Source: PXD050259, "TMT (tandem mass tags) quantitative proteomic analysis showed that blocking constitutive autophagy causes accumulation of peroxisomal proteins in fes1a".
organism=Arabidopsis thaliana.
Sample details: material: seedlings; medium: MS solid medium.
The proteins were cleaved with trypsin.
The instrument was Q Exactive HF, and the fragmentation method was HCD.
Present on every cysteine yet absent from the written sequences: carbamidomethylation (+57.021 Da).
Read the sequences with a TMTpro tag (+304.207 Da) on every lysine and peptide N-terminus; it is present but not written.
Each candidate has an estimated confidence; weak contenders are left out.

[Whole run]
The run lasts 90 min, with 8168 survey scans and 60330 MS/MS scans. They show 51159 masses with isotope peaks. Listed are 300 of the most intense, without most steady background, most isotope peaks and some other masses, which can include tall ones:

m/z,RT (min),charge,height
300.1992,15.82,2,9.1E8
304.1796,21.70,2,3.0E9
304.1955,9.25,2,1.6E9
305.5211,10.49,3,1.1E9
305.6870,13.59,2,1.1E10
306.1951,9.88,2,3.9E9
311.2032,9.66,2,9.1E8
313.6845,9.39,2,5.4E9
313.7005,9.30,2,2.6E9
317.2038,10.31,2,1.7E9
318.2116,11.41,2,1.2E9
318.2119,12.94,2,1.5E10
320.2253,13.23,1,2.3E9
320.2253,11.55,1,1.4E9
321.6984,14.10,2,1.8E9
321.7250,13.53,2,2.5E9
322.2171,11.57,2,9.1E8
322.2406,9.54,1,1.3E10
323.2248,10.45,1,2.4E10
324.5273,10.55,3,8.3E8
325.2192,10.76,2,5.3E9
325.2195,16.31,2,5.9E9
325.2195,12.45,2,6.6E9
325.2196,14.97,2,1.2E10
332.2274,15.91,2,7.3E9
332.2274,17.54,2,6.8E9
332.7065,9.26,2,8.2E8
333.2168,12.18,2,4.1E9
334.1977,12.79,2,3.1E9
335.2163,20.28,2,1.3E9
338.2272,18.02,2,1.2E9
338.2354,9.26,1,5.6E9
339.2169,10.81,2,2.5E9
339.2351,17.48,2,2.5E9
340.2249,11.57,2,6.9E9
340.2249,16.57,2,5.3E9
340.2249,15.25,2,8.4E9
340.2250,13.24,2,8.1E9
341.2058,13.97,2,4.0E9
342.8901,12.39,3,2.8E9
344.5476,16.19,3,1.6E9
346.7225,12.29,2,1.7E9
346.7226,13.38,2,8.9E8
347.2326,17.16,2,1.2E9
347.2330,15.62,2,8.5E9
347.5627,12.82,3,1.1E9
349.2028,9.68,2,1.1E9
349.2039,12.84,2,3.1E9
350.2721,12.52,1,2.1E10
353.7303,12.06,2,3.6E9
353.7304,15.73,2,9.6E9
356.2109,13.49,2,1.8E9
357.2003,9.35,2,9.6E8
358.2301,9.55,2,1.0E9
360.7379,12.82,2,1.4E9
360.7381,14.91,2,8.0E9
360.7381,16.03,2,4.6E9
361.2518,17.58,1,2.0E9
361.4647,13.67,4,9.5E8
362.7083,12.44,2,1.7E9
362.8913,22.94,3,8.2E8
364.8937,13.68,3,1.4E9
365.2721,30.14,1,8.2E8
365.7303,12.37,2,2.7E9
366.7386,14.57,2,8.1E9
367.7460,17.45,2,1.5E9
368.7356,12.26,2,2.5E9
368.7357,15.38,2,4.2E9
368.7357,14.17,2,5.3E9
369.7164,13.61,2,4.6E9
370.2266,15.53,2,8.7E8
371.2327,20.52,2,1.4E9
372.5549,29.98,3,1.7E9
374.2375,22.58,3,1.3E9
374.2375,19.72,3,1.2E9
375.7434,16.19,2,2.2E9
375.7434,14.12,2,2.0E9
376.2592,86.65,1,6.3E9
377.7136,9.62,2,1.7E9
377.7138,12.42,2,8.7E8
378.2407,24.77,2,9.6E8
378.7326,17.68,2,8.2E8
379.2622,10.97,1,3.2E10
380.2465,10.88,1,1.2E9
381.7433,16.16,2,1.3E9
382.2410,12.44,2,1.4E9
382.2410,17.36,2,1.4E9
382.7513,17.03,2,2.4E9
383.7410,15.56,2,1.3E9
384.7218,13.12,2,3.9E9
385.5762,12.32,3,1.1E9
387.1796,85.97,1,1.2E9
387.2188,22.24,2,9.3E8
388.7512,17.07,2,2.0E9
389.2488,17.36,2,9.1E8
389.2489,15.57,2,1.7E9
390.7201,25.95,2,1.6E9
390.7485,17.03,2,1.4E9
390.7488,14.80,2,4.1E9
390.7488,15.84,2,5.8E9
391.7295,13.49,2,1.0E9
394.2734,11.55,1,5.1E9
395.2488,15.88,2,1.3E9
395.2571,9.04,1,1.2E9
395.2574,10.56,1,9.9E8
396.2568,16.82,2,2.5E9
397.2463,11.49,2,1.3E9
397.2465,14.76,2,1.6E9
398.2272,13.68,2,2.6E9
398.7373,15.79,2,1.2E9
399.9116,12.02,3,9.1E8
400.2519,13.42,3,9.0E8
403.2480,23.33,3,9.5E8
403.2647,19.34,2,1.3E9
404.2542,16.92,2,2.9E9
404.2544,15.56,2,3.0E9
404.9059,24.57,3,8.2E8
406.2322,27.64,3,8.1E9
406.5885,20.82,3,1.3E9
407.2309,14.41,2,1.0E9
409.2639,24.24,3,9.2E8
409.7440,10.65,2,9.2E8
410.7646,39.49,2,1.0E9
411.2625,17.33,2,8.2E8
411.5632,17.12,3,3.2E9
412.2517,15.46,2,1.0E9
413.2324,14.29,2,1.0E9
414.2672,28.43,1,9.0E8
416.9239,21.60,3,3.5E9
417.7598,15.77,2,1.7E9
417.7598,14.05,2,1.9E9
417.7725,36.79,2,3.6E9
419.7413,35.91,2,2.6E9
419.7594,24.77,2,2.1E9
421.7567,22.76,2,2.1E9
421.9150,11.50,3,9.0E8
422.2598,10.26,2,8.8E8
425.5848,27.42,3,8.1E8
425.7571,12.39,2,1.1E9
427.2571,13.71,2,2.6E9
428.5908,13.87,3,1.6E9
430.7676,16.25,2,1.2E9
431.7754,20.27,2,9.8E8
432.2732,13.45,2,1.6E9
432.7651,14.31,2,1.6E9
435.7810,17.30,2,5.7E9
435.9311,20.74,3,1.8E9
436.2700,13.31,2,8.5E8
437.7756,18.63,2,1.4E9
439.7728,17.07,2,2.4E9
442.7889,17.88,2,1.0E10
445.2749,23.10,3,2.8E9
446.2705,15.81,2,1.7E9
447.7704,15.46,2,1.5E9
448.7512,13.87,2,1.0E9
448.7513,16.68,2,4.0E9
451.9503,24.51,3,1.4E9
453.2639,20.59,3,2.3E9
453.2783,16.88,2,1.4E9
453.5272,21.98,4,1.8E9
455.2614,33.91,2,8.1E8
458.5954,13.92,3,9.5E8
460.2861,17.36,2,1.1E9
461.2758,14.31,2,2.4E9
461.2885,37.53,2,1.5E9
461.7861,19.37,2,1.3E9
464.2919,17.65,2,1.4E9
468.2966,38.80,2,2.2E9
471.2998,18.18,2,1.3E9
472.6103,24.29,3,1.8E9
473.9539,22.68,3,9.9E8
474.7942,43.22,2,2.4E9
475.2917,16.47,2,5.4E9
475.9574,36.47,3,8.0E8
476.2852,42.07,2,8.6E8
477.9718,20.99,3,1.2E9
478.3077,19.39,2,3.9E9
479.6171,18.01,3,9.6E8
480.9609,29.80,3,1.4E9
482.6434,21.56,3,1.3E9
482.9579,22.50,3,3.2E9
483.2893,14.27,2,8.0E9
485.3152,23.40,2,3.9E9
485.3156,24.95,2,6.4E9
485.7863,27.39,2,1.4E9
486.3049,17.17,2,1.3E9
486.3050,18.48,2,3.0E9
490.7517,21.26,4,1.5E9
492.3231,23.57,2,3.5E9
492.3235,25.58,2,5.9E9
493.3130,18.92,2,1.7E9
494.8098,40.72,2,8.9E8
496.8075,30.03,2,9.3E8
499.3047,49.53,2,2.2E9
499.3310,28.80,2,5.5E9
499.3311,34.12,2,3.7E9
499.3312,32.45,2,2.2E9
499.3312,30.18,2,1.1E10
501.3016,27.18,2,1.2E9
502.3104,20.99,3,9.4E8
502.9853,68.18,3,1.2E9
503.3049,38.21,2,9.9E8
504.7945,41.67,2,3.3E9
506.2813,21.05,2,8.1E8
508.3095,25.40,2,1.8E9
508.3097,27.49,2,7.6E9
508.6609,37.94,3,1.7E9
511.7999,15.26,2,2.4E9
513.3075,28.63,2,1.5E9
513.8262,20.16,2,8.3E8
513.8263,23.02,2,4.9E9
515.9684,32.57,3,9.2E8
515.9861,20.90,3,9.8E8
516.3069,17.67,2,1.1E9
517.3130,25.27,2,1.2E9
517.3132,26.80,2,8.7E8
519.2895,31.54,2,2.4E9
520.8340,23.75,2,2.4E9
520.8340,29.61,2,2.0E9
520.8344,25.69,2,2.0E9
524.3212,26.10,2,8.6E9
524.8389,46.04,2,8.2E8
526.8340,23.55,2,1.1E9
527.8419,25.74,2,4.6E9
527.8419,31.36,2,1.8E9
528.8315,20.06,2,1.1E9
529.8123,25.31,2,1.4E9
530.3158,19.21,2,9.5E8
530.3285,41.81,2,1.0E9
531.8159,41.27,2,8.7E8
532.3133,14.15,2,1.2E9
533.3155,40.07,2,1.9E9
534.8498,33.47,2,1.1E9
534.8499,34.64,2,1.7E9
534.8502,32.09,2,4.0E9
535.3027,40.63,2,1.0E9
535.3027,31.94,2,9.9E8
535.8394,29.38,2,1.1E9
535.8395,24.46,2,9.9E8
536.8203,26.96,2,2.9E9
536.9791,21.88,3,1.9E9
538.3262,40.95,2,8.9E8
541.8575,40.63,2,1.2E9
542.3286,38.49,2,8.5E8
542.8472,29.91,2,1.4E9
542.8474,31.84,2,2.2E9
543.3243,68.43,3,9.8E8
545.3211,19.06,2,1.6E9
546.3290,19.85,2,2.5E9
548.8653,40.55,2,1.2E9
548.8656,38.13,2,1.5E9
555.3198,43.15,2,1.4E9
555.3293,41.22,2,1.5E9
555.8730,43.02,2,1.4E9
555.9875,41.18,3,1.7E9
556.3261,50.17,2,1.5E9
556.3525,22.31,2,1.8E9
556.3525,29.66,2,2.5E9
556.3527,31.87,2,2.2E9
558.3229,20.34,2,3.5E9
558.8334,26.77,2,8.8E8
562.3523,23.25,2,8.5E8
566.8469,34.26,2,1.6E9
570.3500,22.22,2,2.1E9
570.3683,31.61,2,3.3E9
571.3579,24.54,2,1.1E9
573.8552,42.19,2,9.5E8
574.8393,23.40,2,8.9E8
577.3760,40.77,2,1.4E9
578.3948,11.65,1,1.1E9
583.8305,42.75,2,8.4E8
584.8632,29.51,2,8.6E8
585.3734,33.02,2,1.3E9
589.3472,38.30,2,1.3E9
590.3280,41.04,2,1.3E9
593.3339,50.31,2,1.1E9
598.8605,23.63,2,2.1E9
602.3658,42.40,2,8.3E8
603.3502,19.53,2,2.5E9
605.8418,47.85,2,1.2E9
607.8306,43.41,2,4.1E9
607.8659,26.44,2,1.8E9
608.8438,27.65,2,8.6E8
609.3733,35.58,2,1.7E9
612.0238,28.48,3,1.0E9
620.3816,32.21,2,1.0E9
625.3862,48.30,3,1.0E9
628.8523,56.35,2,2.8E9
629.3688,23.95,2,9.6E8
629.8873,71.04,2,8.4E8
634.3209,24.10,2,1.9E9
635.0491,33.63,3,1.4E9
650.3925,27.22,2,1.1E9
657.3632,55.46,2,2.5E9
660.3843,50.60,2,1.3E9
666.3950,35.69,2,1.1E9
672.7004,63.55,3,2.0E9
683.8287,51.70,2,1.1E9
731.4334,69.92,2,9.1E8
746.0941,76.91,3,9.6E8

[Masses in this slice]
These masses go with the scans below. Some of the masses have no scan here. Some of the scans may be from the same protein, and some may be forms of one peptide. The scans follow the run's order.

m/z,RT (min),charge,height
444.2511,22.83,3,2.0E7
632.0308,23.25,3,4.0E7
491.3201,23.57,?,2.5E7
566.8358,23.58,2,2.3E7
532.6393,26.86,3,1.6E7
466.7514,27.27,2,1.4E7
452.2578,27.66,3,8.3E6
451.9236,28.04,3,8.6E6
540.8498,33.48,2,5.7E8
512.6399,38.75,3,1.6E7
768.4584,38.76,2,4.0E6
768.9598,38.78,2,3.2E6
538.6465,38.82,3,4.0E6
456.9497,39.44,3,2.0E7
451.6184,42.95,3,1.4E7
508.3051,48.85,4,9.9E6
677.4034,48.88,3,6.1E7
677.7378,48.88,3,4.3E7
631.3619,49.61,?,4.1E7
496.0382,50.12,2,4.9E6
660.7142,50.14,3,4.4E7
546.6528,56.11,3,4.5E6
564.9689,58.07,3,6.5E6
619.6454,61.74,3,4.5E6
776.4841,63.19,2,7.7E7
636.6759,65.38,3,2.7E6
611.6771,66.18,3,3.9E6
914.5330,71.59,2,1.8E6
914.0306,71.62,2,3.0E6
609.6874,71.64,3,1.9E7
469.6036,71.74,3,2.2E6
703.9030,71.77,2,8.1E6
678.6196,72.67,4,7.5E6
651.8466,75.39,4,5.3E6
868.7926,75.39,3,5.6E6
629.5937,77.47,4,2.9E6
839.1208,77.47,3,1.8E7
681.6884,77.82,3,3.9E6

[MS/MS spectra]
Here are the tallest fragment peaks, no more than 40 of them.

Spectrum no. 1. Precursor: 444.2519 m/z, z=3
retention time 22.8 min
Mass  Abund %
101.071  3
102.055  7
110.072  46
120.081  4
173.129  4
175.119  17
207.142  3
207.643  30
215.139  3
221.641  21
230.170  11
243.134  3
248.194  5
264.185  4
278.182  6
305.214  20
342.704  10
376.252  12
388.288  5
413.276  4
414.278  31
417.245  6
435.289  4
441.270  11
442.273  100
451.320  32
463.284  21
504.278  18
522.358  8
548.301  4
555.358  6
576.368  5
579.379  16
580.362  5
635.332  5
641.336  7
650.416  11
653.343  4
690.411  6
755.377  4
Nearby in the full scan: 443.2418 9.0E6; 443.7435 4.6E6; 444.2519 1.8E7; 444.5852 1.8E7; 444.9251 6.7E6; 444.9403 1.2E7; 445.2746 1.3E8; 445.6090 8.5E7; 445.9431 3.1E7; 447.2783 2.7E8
Assignment: ASINHSLER
Assignment confidence: 0.99
Marked peaks: y1 175.119; y3 417.245; y4 504.278; y5 641.336; y6 755.377; b1 376.252; b2 463.284; b3 576.368; b4 690.411; a2 435.289; imm E 102.055; imm H 110.072; cleaved tag 305.214

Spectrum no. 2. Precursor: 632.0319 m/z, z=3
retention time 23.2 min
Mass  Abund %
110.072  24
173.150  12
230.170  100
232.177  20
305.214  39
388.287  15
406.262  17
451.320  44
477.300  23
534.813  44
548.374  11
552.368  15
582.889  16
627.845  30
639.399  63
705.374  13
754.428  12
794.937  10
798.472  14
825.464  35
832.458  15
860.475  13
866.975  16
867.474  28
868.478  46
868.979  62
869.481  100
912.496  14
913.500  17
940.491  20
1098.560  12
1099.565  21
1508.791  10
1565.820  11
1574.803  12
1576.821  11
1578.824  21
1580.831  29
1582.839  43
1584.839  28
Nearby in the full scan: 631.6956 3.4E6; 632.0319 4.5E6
Assignment: TKDDADSTK selected as M+1
Assignment confidence: 0.99
Marked peaks: y1 451.320; y2 552.368; y3 639.399; y4 754.428; y5 825.464; y6 940.491; b1 406.262; b3^2 477.300; b4^2 534.813; b6^2 627.845; cleaved tag 305.214

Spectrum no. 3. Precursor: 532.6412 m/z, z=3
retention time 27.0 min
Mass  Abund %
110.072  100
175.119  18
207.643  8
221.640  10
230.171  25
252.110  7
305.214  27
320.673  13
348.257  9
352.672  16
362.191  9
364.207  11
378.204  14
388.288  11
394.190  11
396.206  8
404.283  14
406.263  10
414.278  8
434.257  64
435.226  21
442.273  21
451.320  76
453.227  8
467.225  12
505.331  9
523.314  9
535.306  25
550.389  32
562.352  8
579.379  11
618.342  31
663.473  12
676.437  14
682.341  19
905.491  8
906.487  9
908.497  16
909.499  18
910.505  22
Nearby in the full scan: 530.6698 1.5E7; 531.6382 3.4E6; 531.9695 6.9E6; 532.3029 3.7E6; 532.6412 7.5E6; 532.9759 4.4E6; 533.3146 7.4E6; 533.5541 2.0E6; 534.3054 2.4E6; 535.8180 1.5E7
Assignment: ETM(ox)HNLVK
Assignment confidence: 0.99
Marked peaks: y1 451.320; y2 550.389; y3 663.473; b1 434.257; b2 535.306; b3 682.341; b5^2 467.225; b3-CH4SO 618.342; a1 406.263; internal HN 252.110; imm H 110.072; cleaved tag 305.214

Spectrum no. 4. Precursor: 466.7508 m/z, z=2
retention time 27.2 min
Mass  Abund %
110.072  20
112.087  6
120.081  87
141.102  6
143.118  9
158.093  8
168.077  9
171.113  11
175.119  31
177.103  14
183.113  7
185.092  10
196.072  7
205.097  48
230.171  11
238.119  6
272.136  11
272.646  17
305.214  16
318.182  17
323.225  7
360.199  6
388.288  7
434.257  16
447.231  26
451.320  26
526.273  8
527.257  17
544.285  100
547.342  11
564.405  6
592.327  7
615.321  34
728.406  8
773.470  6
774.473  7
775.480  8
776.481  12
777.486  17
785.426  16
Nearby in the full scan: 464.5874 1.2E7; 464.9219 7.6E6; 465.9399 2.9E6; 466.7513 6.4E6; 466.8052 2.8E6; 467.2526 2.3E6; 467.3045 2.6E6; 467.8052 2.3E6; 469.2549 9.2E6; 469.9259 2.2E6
Assignment: not identified

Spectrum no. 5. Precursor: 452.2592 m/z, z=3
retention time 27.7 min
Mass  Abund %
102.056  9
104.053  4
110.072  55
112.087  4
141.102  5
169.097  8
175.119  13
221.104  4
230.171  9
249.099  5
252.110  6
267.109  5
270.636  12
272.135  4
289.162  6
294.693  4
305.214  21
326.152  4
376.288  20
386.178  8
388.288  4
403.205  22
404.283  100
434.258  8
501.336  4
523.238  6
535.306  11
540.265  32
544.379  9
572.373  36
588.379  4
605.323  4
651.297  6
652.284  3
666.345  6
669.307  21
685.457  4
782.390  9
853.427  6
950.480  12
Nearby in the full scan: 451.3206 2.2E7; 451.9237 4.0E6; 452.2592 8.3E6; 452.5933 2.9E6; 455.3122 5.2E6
Assignment: VPALEHNNR selected as M+1
Assignment confidence: 0.99
Marked peaks: y1 175.119; y2 289.162; y3 403.205; y4 540.265; y4^2 270.636; y5 669.307; y6 782.390; y7 853.427; y8 950.480; b1 404.283; b2 501.336; b3 572.373; b4 685.457; y2-NH3 272.135; y3-NH3 386.178; y4-NH3 523.238; y5-H2O 651.297; y5-NH3 652.284; y5-H2O^2 326.152; a1 376.288; a3 544.379; internal PA-CO 141.102; internal PA 169.097; internal EH-H2O 249.099; internal HN 252.110; internal EH 267.109; imm E 102.056; imm H 110.072; imm R-NH3 112.087; cleaved tag 305.214

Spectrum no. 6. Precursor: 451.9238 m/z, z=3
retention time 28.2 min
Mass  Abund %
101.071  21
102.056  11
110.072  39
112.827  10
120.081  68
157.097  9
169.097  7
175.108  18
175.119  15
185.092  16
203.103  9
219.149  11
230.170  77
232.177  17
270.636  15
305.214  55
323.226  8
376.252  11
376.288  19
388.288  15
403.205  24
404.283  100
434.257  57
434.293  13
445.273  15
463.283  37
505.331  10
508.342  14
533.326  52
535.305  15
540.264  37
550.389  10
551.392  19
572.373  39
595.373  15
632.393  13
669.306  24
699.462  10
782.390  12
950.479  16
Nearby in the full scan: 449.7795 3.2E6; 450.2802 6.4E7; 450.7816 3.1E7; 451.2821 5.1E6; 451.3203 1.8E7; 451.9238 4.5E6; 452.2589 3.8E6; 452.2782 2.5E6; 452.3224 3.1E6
Assignment: VPALEHNNR
Assignment confidence: 0.99
Marked peaks: y1 175.119; y3 403.205; y4 540.264; y4^2 270.636; y5 669.306; y6 782.390; y8 950.479; b1 404.283; b3 572.373; a1 376.288; imm E 102.056; imm H 110.072; cleaved tag 305.214

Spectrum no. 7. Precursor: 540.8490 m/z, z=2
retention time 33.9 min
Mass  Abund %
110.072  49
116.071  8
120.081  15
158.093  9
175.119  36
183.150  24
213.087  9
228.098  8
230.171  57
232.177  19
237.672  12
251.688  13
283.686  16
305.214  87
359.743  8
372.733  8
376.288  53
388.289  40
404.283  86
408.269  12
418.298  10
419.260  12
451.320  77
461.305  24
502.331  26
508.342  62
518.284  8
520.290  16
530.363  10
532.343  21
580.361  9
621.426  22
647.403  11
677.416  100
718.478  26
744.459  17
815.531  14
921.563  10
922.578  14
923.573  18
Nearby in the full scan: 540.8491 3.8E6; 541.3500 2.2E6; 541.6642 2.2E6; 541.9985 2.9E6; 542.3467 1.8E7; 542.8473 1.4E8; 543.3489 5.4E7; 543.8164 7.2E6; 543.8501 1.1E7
Assignment: not identified

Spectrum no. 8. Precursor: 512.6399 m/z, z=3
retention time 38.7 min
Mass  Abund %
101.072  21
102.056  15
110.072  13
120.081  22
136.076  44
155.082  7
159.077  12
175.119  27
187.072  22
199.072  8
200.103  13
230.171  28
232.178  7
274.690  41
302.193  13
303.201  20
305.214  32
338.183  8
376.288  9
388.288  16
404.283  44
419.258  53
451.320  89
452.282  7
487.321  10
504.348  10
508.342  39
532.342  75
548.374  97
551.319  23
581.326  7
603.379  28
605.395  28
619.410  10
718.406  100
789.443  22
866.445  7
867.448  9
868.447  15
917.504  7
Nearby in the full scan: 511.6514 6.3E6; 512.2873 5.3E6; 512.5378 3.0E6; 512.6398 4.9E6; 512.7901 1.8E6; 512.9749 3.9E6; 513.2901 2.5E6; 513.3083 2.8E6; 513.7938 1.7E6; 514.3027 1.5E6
Assignment: NLADAQAPK
Assignment confidence: 0.99
Marked peaks: y1 451.320; y2 548.374; y2^2 274.690; y3 619.410; b1 419.258; b2 532.342; b3 603.379; b4 718.406; b5 789.443; b6 917.504; a2 504.348; internal AD-CO 159.077; internal AD 187.072; internal AQ 200.103; imm Q 101.072; cleaved tag 305.214

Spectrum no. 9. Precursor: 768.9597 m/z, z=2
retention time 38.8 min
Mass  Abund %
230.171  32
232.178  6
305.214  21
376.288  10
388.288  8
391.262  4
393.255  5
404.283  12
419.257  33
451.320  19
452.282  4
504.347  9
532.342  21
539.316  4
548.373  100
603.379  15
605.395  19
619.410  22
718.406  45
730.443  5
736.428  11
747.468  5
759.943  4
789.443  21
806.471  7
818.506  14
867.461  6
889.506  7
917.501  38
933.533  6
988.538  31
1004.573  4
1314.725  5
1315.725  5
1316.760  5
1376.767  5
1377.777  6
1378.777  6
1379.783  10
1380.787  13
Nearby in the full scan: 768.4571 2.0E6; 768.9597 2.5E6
Assignment: NLADAQAPK selected as M+1
Assignment confidence: 0.99
Marked peaks: y1 451.320; y2 548.373; y3 619.410; y4 747.468; y5 818.506; y6 933.533; y7 1004.573; b1 419.257; b2 532.342; b3 603.379; b4 718.406; b5 789.443; b6 917.501; b7 988.538; y4-NH3 730.443; a1 391.262; a2 504.347; a6 889.506; p-NH3^2 759.943; cleaved tag 305.214

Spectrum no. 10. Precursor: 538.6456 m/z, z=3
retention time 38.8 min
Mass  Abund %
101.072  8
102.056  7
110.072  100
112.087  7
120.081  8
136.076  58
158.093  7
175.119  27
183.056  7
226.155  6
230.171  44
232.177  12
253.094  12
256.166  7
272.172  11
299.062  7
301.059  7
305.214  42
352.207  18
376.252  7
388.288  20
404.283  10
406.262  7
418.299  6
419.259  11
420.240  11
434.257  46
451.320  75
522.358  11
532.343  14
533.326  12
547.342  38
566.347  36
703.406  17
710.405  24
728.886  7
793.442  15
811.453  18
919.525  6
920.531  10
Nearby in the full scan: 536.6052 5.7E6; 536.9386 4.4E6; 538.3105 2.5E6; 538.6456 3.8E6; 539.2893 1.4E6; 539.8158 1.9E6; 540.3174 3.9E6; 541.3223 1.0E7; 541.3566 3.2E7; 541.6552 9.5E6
Assignment: EIYTVHDK selected as M+1
Assignment confidence: 0.99
Marked peaks: y1 451.320; y2 566.347; y3 703.406; y3^2 352.207; b1 434.257; b2 547.342; b3 710.405; b4 811.453; b4-H2O 793.442; a1 406.262; internal HD 253.094; imm E 102.056; imm H 110.072; imm Y 136.076; cleaved tag 305.214

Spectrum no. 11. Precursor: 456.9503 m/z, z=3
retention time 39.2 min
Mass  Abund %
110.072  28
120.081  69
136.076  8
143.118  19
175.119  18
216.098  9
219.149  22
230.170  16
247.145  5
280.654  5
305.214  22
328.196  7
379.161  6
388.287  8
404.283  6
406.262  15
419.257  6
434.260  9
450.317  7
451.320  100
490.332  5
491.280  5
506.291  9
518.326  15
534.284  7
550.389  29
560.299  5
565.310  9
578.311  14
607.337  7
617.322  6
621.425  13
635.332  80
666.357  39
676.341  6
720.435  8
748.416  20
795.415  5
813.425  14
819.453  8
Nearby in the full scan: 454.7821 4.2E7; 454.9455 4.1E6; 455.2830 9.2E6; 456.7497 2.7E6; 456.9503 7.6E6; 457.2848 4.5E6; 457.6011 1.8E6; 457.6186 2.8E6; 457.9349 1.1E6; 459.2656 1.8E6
Assignment: EGSGIAVK
Assignment confidence: 0.98
Marked peaks: y1 451.320; y2 550.389; y3 621.425; b1 434.260; b2 491.280; b3 578.311; b4 635.332; b5 748.416; b6 819.453; b3-H2O 560.299; b4-H2O 617.322; a1 406.262; a4 607.337; cleaved tag 305.214

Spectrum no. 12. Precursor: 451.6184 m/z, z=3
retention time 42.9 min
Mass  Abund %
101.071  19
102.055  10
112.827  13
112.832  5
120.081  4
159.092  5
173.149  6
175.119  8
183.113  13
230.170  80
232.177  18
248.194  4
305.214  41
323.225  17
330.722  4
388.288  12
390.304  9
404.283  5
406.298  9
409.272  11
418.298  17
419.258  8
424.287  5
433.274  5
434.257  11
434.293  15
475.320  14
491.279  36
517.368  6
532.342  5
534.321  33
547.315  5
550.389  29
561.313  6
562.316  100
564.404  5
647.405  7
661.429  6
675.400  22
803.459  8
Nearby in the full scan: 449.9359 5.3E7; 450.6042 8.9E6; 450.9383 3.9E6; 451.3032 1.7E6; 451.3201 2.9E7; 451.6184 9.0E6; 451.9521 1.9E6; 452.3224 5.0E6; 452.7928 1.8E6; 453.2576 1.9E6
Assignment: EGALQVK
Assignment confidence: 0.70
Marked peaks: y2 550.389; b1 434.257; b2 491.279; b3 562.316; b4 675.400; b5 803.459; y1-NH3 434.293; a3 534.321; a4 647.405; imm Q 101.071; imm E 102.055; cleaved tag 305.214

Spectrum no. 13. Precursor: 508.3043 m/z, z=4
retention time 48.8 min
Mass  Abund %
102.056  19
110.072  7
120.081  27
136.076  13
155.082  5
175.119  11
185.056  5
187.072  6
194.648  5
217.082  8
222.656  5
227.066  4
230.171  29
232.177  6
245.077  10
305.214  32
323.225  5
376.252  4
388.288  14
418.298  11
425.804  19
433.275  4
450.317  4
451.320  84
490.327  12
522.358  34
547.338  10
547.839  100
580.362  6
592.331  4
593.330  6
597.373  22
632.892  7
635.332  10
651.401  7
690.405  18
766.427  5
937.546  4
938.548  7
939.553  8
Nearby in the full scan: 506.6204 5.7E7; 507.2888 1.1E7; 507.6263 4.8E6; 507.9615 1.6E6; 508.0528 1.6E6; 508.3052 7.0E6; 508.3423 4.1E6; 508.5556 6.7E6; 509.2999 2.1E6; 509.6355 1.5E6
Assignment: LKEDVADEAK
Assignment confidence: 0.99
Marked peaks: y1 451.320; y2 522.358; y3 651.401; y4 766.427; b1 418.298; b2^2 425.804; b3^2 490.327; b4^2 547.839; b5^2 597.373; b6^2 632.892; b7^2 690.405; internal AD 187.072; internal ED-CO 217.082; internal ED-H2O 227.066; internal ED 245.077; imm E 102.056; cleaved tag 305.214

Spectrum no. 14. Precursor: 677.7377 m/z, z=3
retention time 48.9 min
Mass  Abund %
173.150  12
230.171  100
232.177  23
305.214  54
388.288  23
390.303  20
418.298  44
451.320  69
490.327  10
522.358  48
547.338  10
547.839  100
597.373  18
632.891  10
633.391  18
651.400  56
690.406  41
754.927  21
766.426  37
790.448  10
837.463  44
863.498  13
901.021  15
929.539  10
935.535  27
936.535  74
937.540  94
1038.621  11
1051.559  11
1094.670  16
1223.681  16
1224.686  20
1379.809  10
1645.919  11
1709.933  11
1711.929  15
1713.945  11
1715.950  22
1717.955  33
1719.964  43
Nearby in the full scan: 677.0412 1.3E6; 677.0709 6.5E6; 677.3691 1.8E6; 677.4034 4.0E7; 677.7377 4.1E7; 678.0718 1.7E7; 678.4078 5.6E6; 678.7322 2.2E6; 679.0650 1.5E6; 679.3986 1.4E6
Assignment: LKEDVADEAK selected as M+1
Assignment confidence: 0.98
Marked peaks: y1 451.320; y2 522.358; y3 651.400; y4 766.426; y5 837.463; y6 936.535; y7 1051.559; b1 418.298; b3^2 490.327; b4 1094.670; b4^2 547.839; b5^2 597.373; b6^2 632.891; b7 1379.809; b7^2 690.406; b8^2 754.927; b9^2 790.448; y3-H2O 633.391; a1 390.303; cleaved tag 305.214; y6 iso1 937.540

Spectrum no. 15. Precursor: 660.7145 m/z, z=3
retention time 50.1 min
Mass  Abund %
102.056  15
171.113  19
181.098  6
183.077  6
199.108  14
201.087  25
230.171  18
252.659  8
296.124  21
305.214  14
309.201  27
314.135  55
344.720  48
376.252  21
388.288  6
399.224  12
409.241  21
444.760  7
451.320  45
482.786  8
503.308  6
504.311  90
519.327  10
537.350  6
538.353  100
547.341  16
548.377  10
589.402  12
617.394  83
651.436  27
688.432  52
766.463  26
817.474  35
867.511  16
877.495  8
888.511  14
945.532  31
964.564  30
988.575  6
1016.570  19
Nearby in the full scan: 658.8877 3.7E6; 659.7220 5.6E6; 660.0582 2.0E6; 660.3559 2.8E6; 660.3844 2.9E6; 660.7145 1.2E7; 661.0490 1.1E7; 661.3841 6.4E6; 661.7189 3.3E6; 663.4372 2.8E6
Assignment: AQIAEAGAPTDISK
Assignment confidence: 0.99
Marked peaks: y1 451.320; y2 538.353; y3 651.436; y4 766.463; y5 867.511; y6 964.564; y6^2 482.786; b1 376.252; b2 504.311; b3 617.394; b4 688.432; b5 817.474; b6 888.511; b7 945.532; b8 1016.570; a3 589.402; a8 988.575; internal PT-CO 171.113; internal PT-H2O 181.098; internal AE-H2O 183.077; internal PT 199.108; internal AE 201.087; internal PTD-H2O 296.124; internal PTD 314.135; imm E 102.056; cleaved tag 305.214

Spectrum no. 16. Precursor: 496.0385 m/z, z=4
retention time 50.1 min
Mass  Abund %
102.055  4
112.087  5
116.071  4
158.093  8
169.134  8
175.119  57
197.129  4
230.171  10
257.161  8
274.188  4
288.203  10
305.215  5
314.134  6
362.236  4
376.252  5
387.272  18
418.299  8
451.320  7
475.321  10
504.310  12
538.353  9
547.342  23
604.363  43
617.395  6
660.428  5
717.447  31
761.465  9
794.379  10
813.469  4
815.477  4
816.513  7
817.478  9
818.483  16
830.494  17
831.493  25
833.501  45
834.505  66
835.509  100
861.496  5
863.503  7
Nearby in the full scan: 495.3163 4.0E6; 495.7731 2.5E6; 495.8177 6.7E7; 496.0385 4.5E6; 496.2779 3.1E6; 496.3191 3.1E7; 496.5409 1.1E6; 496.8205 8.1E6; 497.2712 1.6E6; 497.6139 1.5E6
Assignment: AQIAEAGAPTDISK selected as M+1
Assignment confidence: 0.80
Marked peaks: y1 451.320; y2 538.353; b1 376.252; b2 504.310; b3 617.395; b5 817.478; imm E 102.055; cleaved tag 305.215; b5 iso1 818.483

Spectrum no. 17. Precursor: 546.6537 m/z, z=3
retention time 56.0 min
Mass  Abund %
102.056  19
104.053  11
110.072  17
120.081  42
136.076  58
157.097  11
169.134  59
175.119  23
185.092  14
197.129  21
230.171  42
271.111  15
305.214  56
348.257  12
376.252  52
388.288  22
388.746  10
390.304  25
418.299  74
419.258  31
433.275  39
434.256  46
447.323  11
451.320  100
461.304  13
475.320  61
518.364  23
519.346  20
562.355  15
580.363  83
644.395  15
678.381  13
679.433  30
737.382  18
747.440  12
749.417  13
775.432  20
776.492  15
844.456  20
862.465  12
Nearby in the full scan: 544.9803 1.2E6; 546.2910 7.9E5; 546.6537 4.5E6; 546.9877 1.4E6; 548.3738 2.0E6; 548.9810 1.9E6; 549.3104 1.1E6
Assignment: IEPMSPVEK
Assignment confidence: 0.99
Marked peaks: y1 451.320; y2 580.363; y3 679.433; y4 776.492; y4^2 388.746; b1 418.299; b3 644.395; b4 775.432; b5 862.465; y2-H2O 562.355; b5-H2O 844.456; a1 390.304; a2 519.346; a4 747.440; imm E 102.056; imm M 104.053; cleaved tag 305.214

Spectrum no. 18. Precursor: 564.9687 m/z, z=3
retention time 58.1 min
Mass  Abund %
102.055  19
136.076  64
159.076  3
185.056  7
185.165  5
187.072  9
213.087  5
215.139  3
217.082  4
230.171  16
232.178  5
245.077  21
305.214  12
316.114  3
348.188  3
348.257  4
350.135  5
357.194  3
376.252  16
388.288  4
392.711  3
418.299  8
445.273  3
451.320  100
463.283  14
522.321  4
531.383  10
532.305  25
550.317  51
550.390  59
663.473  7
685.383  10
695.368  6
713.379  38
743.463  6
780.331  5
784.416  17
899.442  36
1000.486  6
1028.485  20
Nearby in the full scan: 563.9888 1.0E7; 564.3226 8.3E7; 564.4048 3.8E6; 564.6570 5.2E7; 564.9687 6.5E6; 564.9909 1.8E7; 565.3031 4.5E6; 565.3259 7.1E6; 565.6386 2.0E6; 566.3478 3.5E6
Assignment: LLPDAVGTTCGER
Assignment confidence: 0.90
Marked peaks: y7 780.331; b1 418.299; b2 531.383; b4 743.463; imm E 102.055; cleaved tag 305.214

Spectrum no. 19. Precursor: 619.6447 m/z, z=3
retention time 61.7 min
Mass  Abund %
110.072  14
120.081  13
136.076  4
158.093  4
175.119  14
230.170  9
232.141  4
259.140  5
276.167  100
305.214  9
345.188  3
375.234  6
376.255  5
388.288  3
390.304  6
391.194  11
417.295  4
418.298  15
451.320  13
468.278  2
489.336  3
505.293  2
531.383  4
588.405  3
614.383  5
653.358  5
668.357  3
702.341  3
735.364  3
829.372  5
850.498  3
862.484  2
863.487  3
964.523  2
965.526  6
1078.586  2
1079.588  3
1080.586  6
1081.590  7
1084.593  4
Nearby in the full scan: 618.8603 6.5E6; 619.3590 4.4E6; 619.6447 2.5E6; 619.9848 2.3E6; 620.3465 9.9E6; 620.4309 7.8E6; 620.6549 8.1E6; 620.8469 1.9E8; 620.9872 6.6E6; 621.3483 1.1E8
Assignment: YMDDFEHYK selected as M+1
Assignment confidence: 0.75
Marked peaks: y1 451.320; y2 614.383; b1 468.278; b4 829.372; y4-H2O 862.484; imm H 110.072; imm F 120.081; imm Y 136.076; cleaved tag 305.214; y4-H2O iso1 863.487

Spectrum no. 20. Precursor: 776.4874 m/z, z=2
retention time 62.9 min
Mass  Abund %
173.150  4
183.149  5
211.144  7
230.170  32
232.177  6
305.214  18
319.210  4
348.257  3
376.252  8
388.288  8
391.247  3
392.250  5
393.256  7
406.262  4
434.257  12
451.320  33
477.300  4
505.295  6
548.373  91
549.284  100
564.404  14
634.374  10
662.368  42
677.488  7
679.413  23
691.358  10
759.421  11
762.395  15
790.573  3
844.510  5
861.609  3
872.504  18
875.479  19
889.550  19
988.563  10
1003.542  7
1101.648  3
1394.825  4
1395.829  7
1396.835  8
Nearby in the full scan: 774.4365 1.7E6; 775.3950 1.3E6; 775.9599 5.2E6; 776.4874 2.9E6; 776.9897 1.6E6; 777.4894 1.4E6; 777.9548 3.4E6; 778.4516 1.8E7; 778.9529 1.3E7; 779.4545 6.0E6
Assignment: AEGEALILK
Assignment confidence: 0.99
Marked peaks: y1 451.320; y2 564.404; y3 677.488; y4 790.573; y5 861.609; b1 376.252; b2 505.295; b4 691.358; b5 762.395; b6 875.479; b7 988.563; b8 1101.648; a1 348.257; a2 477.300; cleaved tag 305.214
Likely co-fragmented peptide: EDIPIMPK (2+), giving y2 548.373; b2 549.284; b3 662.368; y3 679.413; b4 759.421; b5 872.504; y5 889.550; b6 1003.542

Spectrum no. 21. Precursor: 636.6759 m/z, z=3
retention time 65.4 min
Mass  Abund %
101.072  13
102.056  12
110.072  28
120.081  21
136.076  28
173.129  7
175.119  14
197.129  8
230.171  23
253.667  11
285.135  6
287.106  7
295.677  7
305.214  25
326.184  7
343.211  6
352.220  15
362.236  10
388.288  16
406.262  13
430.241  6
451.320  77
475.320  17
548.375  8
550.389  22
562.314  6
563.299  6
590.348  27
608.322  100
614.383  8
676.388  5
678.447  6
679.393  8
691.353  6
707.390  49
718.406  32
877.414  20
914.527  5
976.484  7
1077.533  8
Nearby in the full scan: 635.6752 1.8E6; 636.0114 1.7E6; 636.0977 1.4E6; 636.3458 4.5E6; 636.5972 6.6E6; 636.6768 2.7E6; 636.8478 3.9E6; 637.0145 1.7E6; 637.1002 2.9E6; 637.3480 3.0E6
Assignment: GIDQITVGENFSPAR
Assignment confidence: 0.99
Marked peaks: y1 175.119; y3 343.211; y4 430.241; y6 691.353; y8 877.414; y9 976.484; y10 1077.533; b1 362.236; b2 475.320; b3 590.348; b4 718.406; y3-NH3 326.184; b6-H2O 914.527; imm Q 101.072; imm E 102.056; imm F 120.081; cleaved tag 305.214

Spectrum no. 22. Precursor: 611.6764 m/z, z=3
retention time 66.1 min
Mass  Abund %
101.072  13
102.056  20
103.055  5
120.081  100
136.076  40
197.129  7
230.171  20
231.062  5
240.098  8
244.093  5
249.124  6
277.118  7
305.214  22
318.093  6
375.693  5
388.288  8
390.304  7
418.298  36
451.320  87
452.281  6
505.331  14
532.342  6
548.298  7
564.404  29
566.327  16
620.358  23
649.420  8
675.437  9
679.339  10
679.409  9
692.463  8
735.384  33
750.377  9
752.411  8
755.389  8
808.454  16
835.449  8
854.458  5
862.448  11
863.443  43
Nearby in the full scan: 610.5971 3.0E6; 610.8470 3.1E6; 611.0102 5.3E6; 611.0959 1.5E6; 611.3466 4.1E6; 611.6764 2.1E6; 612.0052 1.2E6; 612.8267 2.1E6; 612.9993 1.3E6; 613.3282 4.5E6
Assignment: LSDDQFEQLK selected as M+2
Assignment confidence: 0.99
Marked peaks: y1 451.320; y2 564.404; y3 692.463; b1 418.298; b2 505.331; b3 620.358; b4 735.384; b5 863.443; y3-NH3 675.437; a1 390.304; a5 835.449; internal DD 231.062; internal DQ 244.093; internal FE-CO 249.124; internal FE 277.118; internal SDD 318.093; imm Q 101.072; imm E 102.056; imm F 120.081; cleaved tag 305.214

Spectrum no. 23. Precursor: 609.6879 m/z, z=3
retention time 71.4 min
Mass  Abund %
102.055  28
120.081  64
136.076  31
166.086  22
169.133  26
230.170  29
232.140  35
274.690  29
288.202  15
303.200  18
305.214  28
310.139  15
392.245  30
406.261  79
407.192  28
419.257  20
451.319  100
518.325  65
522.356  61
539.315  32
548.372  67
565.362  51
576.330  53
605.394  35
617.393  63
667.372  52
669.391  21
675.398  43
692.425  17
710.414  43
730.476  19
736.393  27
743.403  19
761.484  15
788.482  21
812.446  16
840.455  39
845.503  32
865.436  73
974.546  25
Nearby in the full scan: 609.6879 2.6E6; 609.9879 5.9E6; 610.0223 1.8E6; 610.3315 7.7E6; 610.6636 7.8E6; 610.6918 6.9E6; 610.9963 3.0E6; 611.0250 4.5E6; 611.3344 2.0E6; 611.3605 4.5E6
Assignment: GVDVLYDPVGGK
Assignment confidence: 0.99
Marked peaks: y1 451.319; y3 565.362; y5 761.484; b3 576.330; b4 675.398; b5 788.482; imm Y 136.076; cleaved tag 305.214

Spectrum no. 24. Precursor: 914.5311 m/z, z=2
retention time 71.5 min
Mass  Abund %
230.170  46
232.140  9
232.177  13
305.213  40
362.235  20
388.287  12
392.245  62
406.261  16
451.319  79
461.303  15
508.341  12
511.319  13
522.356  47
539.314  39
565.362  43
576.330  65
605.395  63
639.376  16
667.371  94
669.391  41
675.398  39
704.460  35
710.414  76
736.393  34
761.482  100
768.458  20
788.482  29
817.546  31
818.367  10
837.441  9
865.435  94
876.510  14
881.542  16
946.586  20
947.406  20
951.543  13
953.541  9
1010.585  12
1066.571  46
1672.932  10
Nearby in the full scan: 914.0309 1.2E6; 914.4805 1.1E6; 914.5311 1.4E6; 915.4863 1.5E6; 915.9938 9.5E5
Assignment: GVDVLYDPVGGK selected as M+1
Assignment confidence: 0.99
Marked peaks: y1 451.319; y2 508.341; y3 565.362; y5 761.482; y6 876.510; b1 362.235; b2 461.303; b3 576.330; b4 675.398; b5 788.482; b6 951.543; b7 1066.571; cleaved tag 305.213

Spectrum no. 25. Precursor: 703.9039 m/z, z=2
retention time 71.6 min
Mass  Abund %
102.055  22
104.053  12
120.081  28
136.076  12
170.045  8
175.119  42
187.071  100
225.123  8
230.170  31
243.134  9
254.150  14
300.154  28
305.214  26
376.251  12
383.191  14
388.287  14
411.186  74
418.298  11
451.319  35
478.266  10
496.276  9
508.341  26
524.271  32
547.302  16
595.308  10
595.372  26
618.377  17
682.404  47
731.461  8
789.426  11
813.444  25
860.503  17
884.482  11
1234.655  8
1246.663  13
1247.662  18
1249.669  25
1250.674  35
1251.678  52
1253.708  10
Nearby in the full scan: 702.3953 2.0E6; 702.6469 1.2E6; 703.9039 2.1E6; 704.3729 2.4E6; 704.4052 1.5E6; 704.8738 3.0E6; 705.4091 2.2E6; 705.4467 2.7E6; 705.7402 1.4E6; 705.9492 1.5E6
Assignment: ALEIEMLQR
Assignment confidence: 0.90
Marked peaks: y1 175.119; y4 547.302; y6 789.426; b1 376.251; b3 618.377; b4 731.461; b5 860.503; imm E 102.055; imm M 104.053; cleaved tag 305.214

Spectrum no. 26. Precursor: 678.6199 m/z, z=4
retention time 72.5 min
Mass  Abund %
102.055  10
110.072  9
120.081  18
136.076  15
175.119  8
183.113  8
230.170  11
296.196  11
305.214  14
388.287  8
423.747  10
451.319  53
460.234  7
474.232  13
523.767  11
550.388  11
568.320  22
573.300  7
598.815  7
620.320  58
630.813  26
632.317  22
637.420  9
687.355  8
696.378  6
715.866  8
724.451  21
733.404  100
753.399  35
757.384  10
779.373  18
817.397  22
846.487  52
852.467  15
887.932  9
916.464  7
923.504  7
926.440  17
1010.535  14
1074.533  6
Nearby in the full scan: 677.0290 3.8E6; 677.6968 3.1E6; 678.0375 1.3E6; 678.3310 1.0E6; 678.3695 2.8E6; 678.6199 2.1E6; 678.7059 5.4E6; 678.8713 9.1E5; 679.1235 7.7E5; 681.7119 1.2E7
Assignment: SM(ox)GVDHVVDLGTENVISSVK selected as M+1
Assignment confidence: 0.98
Marked peaks: y1 451.319; y2 550.388; y3 637.420; y4 724.451; b6^2 474.232; b7^2 523.767; b8^2 573.300; b9^2 630.813; b10^2 687.355; b11^2 715.866; b14^2 887.932; b12-H2O^2 757.384; imm E 102.055; imm H 110.072; cleaved tag 305.214

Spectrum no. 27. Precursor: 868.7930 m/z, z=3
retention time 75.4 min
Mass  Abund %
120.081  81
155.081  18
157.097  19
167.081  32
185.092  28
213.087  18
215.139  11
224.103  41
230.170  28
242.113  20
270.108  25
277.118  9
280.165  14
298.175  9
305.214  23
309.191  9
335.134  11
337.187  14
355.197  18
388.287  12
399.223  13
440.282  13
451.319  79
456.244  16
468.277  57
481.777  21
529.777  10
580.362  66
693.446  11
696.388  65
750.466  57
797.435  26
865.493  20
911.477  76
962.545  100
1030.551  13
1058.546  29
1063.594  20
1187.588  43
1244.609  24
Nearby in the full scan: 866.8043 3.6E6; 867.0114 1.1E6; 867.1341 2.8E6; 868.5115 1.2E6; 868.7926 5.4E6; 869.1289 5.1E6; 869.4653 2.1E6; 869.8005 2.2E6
Assignment: YIDTNFEGPSLTPDGLEK
Assignment confidence: 0.99
Marked peaks: y1 451.319; y2 580.362; y3 693.446; y4 750.466; y5 865.493; y6 962.545; y6^2 481.777; y7 1063.594; b1 468.277; b3 696.388; b4 797.435; b5 911.477; b6 1058.546; b7 1187.588; b8 1244.609; a1 440.282; a6 1030.551; internal GP 155.081; internal PS-CO 157.097; internal PS-H2O 167.081; internal PS 185.092; internal PD 213.087; internal LT 215.139; internal GPS-H2O 224.103; internal GPS 242.113; internal PDG 270.108; internal FE 277.118; internal PSL-H2O 280.165; internal PSL 298.175; internal GPSL 355.197; internal PSLT 399.223; imm F 120.081; cleaved tag 305.214

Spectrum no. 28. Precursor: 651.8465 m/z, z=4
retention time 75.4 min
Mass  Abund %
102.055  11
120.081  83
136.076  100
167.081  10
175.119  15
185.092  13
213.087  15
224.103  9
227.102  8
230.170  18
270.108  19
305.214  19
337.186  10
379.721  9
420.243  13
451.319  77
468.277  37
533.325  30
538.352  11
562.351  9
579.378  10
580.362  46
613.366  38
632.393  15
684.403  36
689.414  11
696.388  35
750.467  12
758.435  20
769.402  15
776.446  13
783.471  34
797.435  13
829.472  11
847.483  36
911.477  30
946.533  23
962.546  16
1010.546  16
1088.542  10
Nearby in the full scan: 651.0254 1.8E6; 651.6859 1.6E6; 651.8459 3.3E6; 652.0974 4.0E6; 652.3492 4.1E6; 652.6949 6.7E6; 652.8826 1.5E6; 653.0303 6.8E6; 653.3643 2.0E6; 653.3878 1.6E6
The same neutral mass as scan 27, at another charge and at about the same time. The peaks in common include that scan's b1, b3, b4, b5, y1, y2, y4 and y6.
Assignment: YIDTNFEGPSLTPDGLEK
Assignment confidence: 0.90
Marked peaks: y1 451.319; y2 580.362; y4 750.467; y6 962.546; b1 468.277; b3 696.388; b4 797.435; b5 911.477; y2-H2O 562.351; y5-H2O 847.483; internal PS-H2O 167.081; internal PS 185.092; internal PD 213.087; internal PDG 270.108; imm E 102.055; imm F 120.081; imm Y 136.076; cleaved tag 305.214

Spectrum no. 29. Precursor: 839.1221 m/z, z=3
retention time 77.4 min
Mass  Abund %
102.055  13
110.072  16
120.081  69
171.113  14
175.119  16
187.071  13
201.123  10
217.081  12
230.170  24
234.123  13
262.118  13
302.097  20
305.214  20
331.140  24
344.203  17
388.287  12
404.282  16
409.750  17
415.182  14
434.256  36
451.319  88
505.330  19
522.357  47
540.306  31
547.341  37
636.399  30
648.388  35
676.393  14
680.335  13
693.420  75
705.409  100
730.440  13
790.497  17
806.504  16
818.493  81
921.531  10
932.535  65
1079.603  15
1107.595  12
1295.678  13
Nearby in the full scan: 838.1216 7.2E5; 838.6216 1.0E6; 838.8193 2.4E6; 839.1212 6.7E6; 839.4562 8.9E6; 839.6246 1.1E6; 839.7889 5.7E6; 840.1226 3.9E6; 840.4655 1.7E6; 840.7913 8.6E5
Assignment: EITGINFSELGEDLGNAK
Assignment confidence: 0.99
Marked peaks: y1 451.319; y2 522.357; y3 636.399; y4 693.420; y5 806.504; y6 921.531; y8 1107.595; b1 434.256; b2 547.341; b3 648.388; b4 705.409; b5 818.493; b6 932.535; b7 1079.603; b9 1295.678; y2-NH3 505.330; y4-NH3 676.393; a5 790.497; internal GI 171.113; internal GE 187.071; internal SE 217.081; internal NF-CO 234.123; internal NF 262.118; internal GED 302.097; internal LGED 415.182; imm E 102.055; imm F 120.081; cleaved tag 305.214

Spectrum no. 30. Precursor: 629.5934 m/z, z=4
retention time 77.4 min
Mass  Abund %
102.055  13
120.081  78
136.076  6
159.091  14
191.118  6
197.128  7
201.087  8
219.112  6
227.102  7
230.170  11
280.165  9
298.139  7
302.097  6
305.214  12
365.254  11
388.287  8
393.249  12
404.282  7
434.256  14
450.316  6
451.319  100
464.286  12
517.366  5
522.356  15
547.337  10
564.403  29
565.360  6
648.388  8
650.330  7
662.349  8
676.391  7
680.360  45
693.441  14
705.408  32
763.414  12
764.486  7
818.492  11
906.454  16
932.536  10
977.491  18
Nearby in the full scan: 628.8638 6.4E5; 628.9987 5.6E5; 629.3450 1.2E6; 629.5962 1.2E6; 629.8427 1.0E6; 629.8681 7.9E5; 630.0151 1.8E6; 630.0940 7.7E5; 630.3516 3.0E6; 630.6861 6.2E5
The same neutral mass as scan 29, in a different charge state and at about the same time. Recurring here: that scan's b1, b2, b3, b4, b5, b6, y1 and y2.
Assignment: EITGINFSELGEDLGNAK
Assignment confidence: 0.90
Marked peaks: y1 451.319; y2 522.356; b1 434.256; b2 547.337; b3 648.388; b4 705.408; b5 818.492; b6 932.536; y4-NH3 676.391; internal GED 302.097; imm E 102.055; imm F 120.081; cleaved tag 305.214

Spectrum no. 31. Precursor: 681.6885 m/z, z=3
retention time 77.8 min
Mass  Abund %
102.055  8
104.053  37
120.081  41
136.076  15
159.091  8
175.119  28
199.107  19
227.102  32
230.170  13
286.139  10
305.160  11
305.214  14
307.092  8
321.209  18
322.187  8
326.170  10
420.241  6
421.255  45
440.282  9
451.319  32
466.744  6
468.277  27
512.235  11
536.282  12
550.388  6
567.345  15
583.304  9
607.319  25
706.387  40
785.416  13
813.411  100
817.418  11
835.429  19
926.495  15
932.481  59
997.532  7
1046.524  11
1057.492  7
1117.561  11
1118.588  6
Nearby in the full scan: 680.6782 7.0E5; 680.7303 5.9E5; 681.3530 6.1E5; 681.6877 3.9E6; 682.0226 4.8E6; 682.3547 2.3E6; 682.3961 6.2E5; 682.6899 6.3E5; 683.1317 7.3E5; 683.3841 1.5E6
Assignment: YVDMIANPEVADVFR
Assignment confidence: 0.99
Marked peaks: y1 175.119; y2 322.187; y3 421.255; y4 536.282; y5 607.319; y6 706.387; y7 835.429; y8 932.481; y8^2 466.744; y9 1046.524; y10 1117.561; b1 468.277; b2 567.345; b4 813.411; b5 926.495; b6 997.532; y2-NH3 305.160; y7-H2O 817.418; a1 440.282; a4 785.416; internal PE-CO 199.107; internal PE 227.102; internal VAD 286.139; internal PEV 326.170; internal PEVAD 512.235; imm E 102.055; imm M 104.053; imm F 120.081; imm Y 136.076; cleaved tag 305.214

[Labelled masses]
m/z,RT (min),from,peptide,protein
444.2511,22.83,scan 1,ASINHSLER,BCA5
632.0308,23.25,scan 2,TKDDADSTK selected as M+1,UP3
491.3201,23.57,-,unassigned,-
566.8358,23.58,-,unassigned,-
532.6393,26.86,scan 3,ETM(ox)HNLVK,OVA5
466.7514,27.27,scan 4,unassigned,-
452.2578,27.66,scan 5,VPALEHNNR selected as M+1,GSTL2
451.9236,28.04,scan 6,VPALEHNNR,GSTL2
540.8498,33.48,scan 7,unassigned,-
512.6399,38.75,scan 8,NLADAQAPK,BCA5
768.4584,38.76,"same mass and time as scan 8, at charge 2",NLADAQAPK,BCA5
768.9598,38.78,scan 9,NLADAQAPK selected as M+1,BCA5
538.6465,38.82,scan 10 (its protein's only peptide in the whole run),EIYTVHDK selected as M+1,CYP82F1 (A0A178VUD1) (rests on one peptide)
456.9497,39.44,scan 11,EGSGIAVK,BCA5
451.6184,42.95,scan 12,EGALQVK (uncertain),"T1N6.22, if the peptide is right"
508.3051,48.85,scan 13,LKEDVADEAK,UP3
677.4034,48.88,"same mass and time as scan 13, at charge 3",LKEDVADEAK,UP3
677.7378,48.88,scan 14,LKEDVADEAK selected as M+1,UP3
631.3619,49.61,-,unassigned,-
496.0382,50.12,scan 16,AQIAEAGAPTDISK selected as M+1 (uncertain),"T1N6.22, if the peptide is right"
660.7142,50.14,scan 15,AQIAEAGAPTDISK,T1N6.22
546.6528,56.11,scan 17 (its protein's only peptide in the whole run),IEPMSPVEK,EIN2 (rests on one peptide)
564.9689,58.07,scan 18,LLPDAVGTTCGER,SUS1
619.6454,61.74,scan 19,YMDDFEHYK selected as M+1 (uncertain),"BCA5, if the peptide is right"
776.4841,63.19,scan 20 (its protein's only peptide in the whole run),AEGEALILK,3BETAHSD/D1 (rests on one peptide)
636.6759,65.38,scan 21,GIDQITVGENFSPAR,UP3
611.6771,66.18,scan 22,LSDDQFEQLK selected as M+2,OVA5
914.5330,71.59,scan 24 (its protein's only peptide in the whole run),GVDVLYDPVGGK selected as M+1,hypothetical protein (A0A7G2EVJ2) (rests on one peptide)
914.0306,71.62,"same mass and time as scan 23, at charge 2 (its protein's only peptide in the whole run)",GVDVLYDPVGGK,hypothetical protein (A0A7G2EVJ2) (rests on one peptide)
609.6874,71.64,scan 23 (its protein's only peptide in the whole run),GVDVLYDPVGGK,hypothetical protein (A0A7G2EVJ2) (rests on one peptide)
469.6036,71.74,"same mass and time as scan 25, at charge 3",ALEIEMLQR,SUS1
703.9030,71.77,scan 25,ALEIEMLQR,SUS1
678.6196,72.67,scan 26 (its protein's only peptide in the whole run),SM(ox)GVDHVVDLGTENVISSVK selected as M+1,hypothetical protein (A0A7G2EVJ2) (rests on one peptide)
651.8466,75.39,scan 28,YIDTNFEGPSLTPDGLEK,GSTL2
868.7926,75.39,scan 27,YIDTNFEGPSLTPDGLEK,GSTL2
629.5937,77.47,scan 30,EITGINFSELGEDLGNAK,OVA5
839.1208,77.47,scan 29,EITGINFSELGEDLGNAK,OVA5
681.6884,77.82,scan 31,YVDMIANPEVADVFR,OVA5

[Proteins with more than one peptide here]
- Scans 1, 8, 9 and 11: 3 peptides of Beta carbonic anhydrase 5, chloroplastic (BCA5, Q94CE3). These scans cover residues 106-114, 234-242 and 288-295 of its 301 residues. Scan 19 may belong here too.
- Scans 2, 13, 14 and 21: 3 peptides of Stress-response A/B barrel domain-containing protein UP3 (UP3, Q9SIP1). These scans cover residues 57-65, 166-175 and 191-205 of its 263 residues.
- Scans 3, 22, 29, 30 and 31: 4 peptides of Lysine--tRNA ligase, chloroplastic/mitochondrial (OVA5, Q9LJE2). These scans cover residues 172-181, 239-253 and 395-420 of its 602 residues.
- Scans 5, 6, 27 and 28: 2 peptides of Glutathione S-transferase L2, chloroplastic (GSTL2, Q9M2W2). These scans cover residues 132-140 and 151-168 of its 292 residues.
- Scans 18 and 25: 2 peptides of Sucrose synthase 1 (SUS1, P49040). These scans cover residues 314-322 and 340-352 of its 808 residues.
- Scans 23, 24 and 26: 2 peptides of hypothetical protein (AT9943_LOCUS13791, A0A7G2EVJ2). These scans cover residues 193-212 and 222-233 of its 348 residues.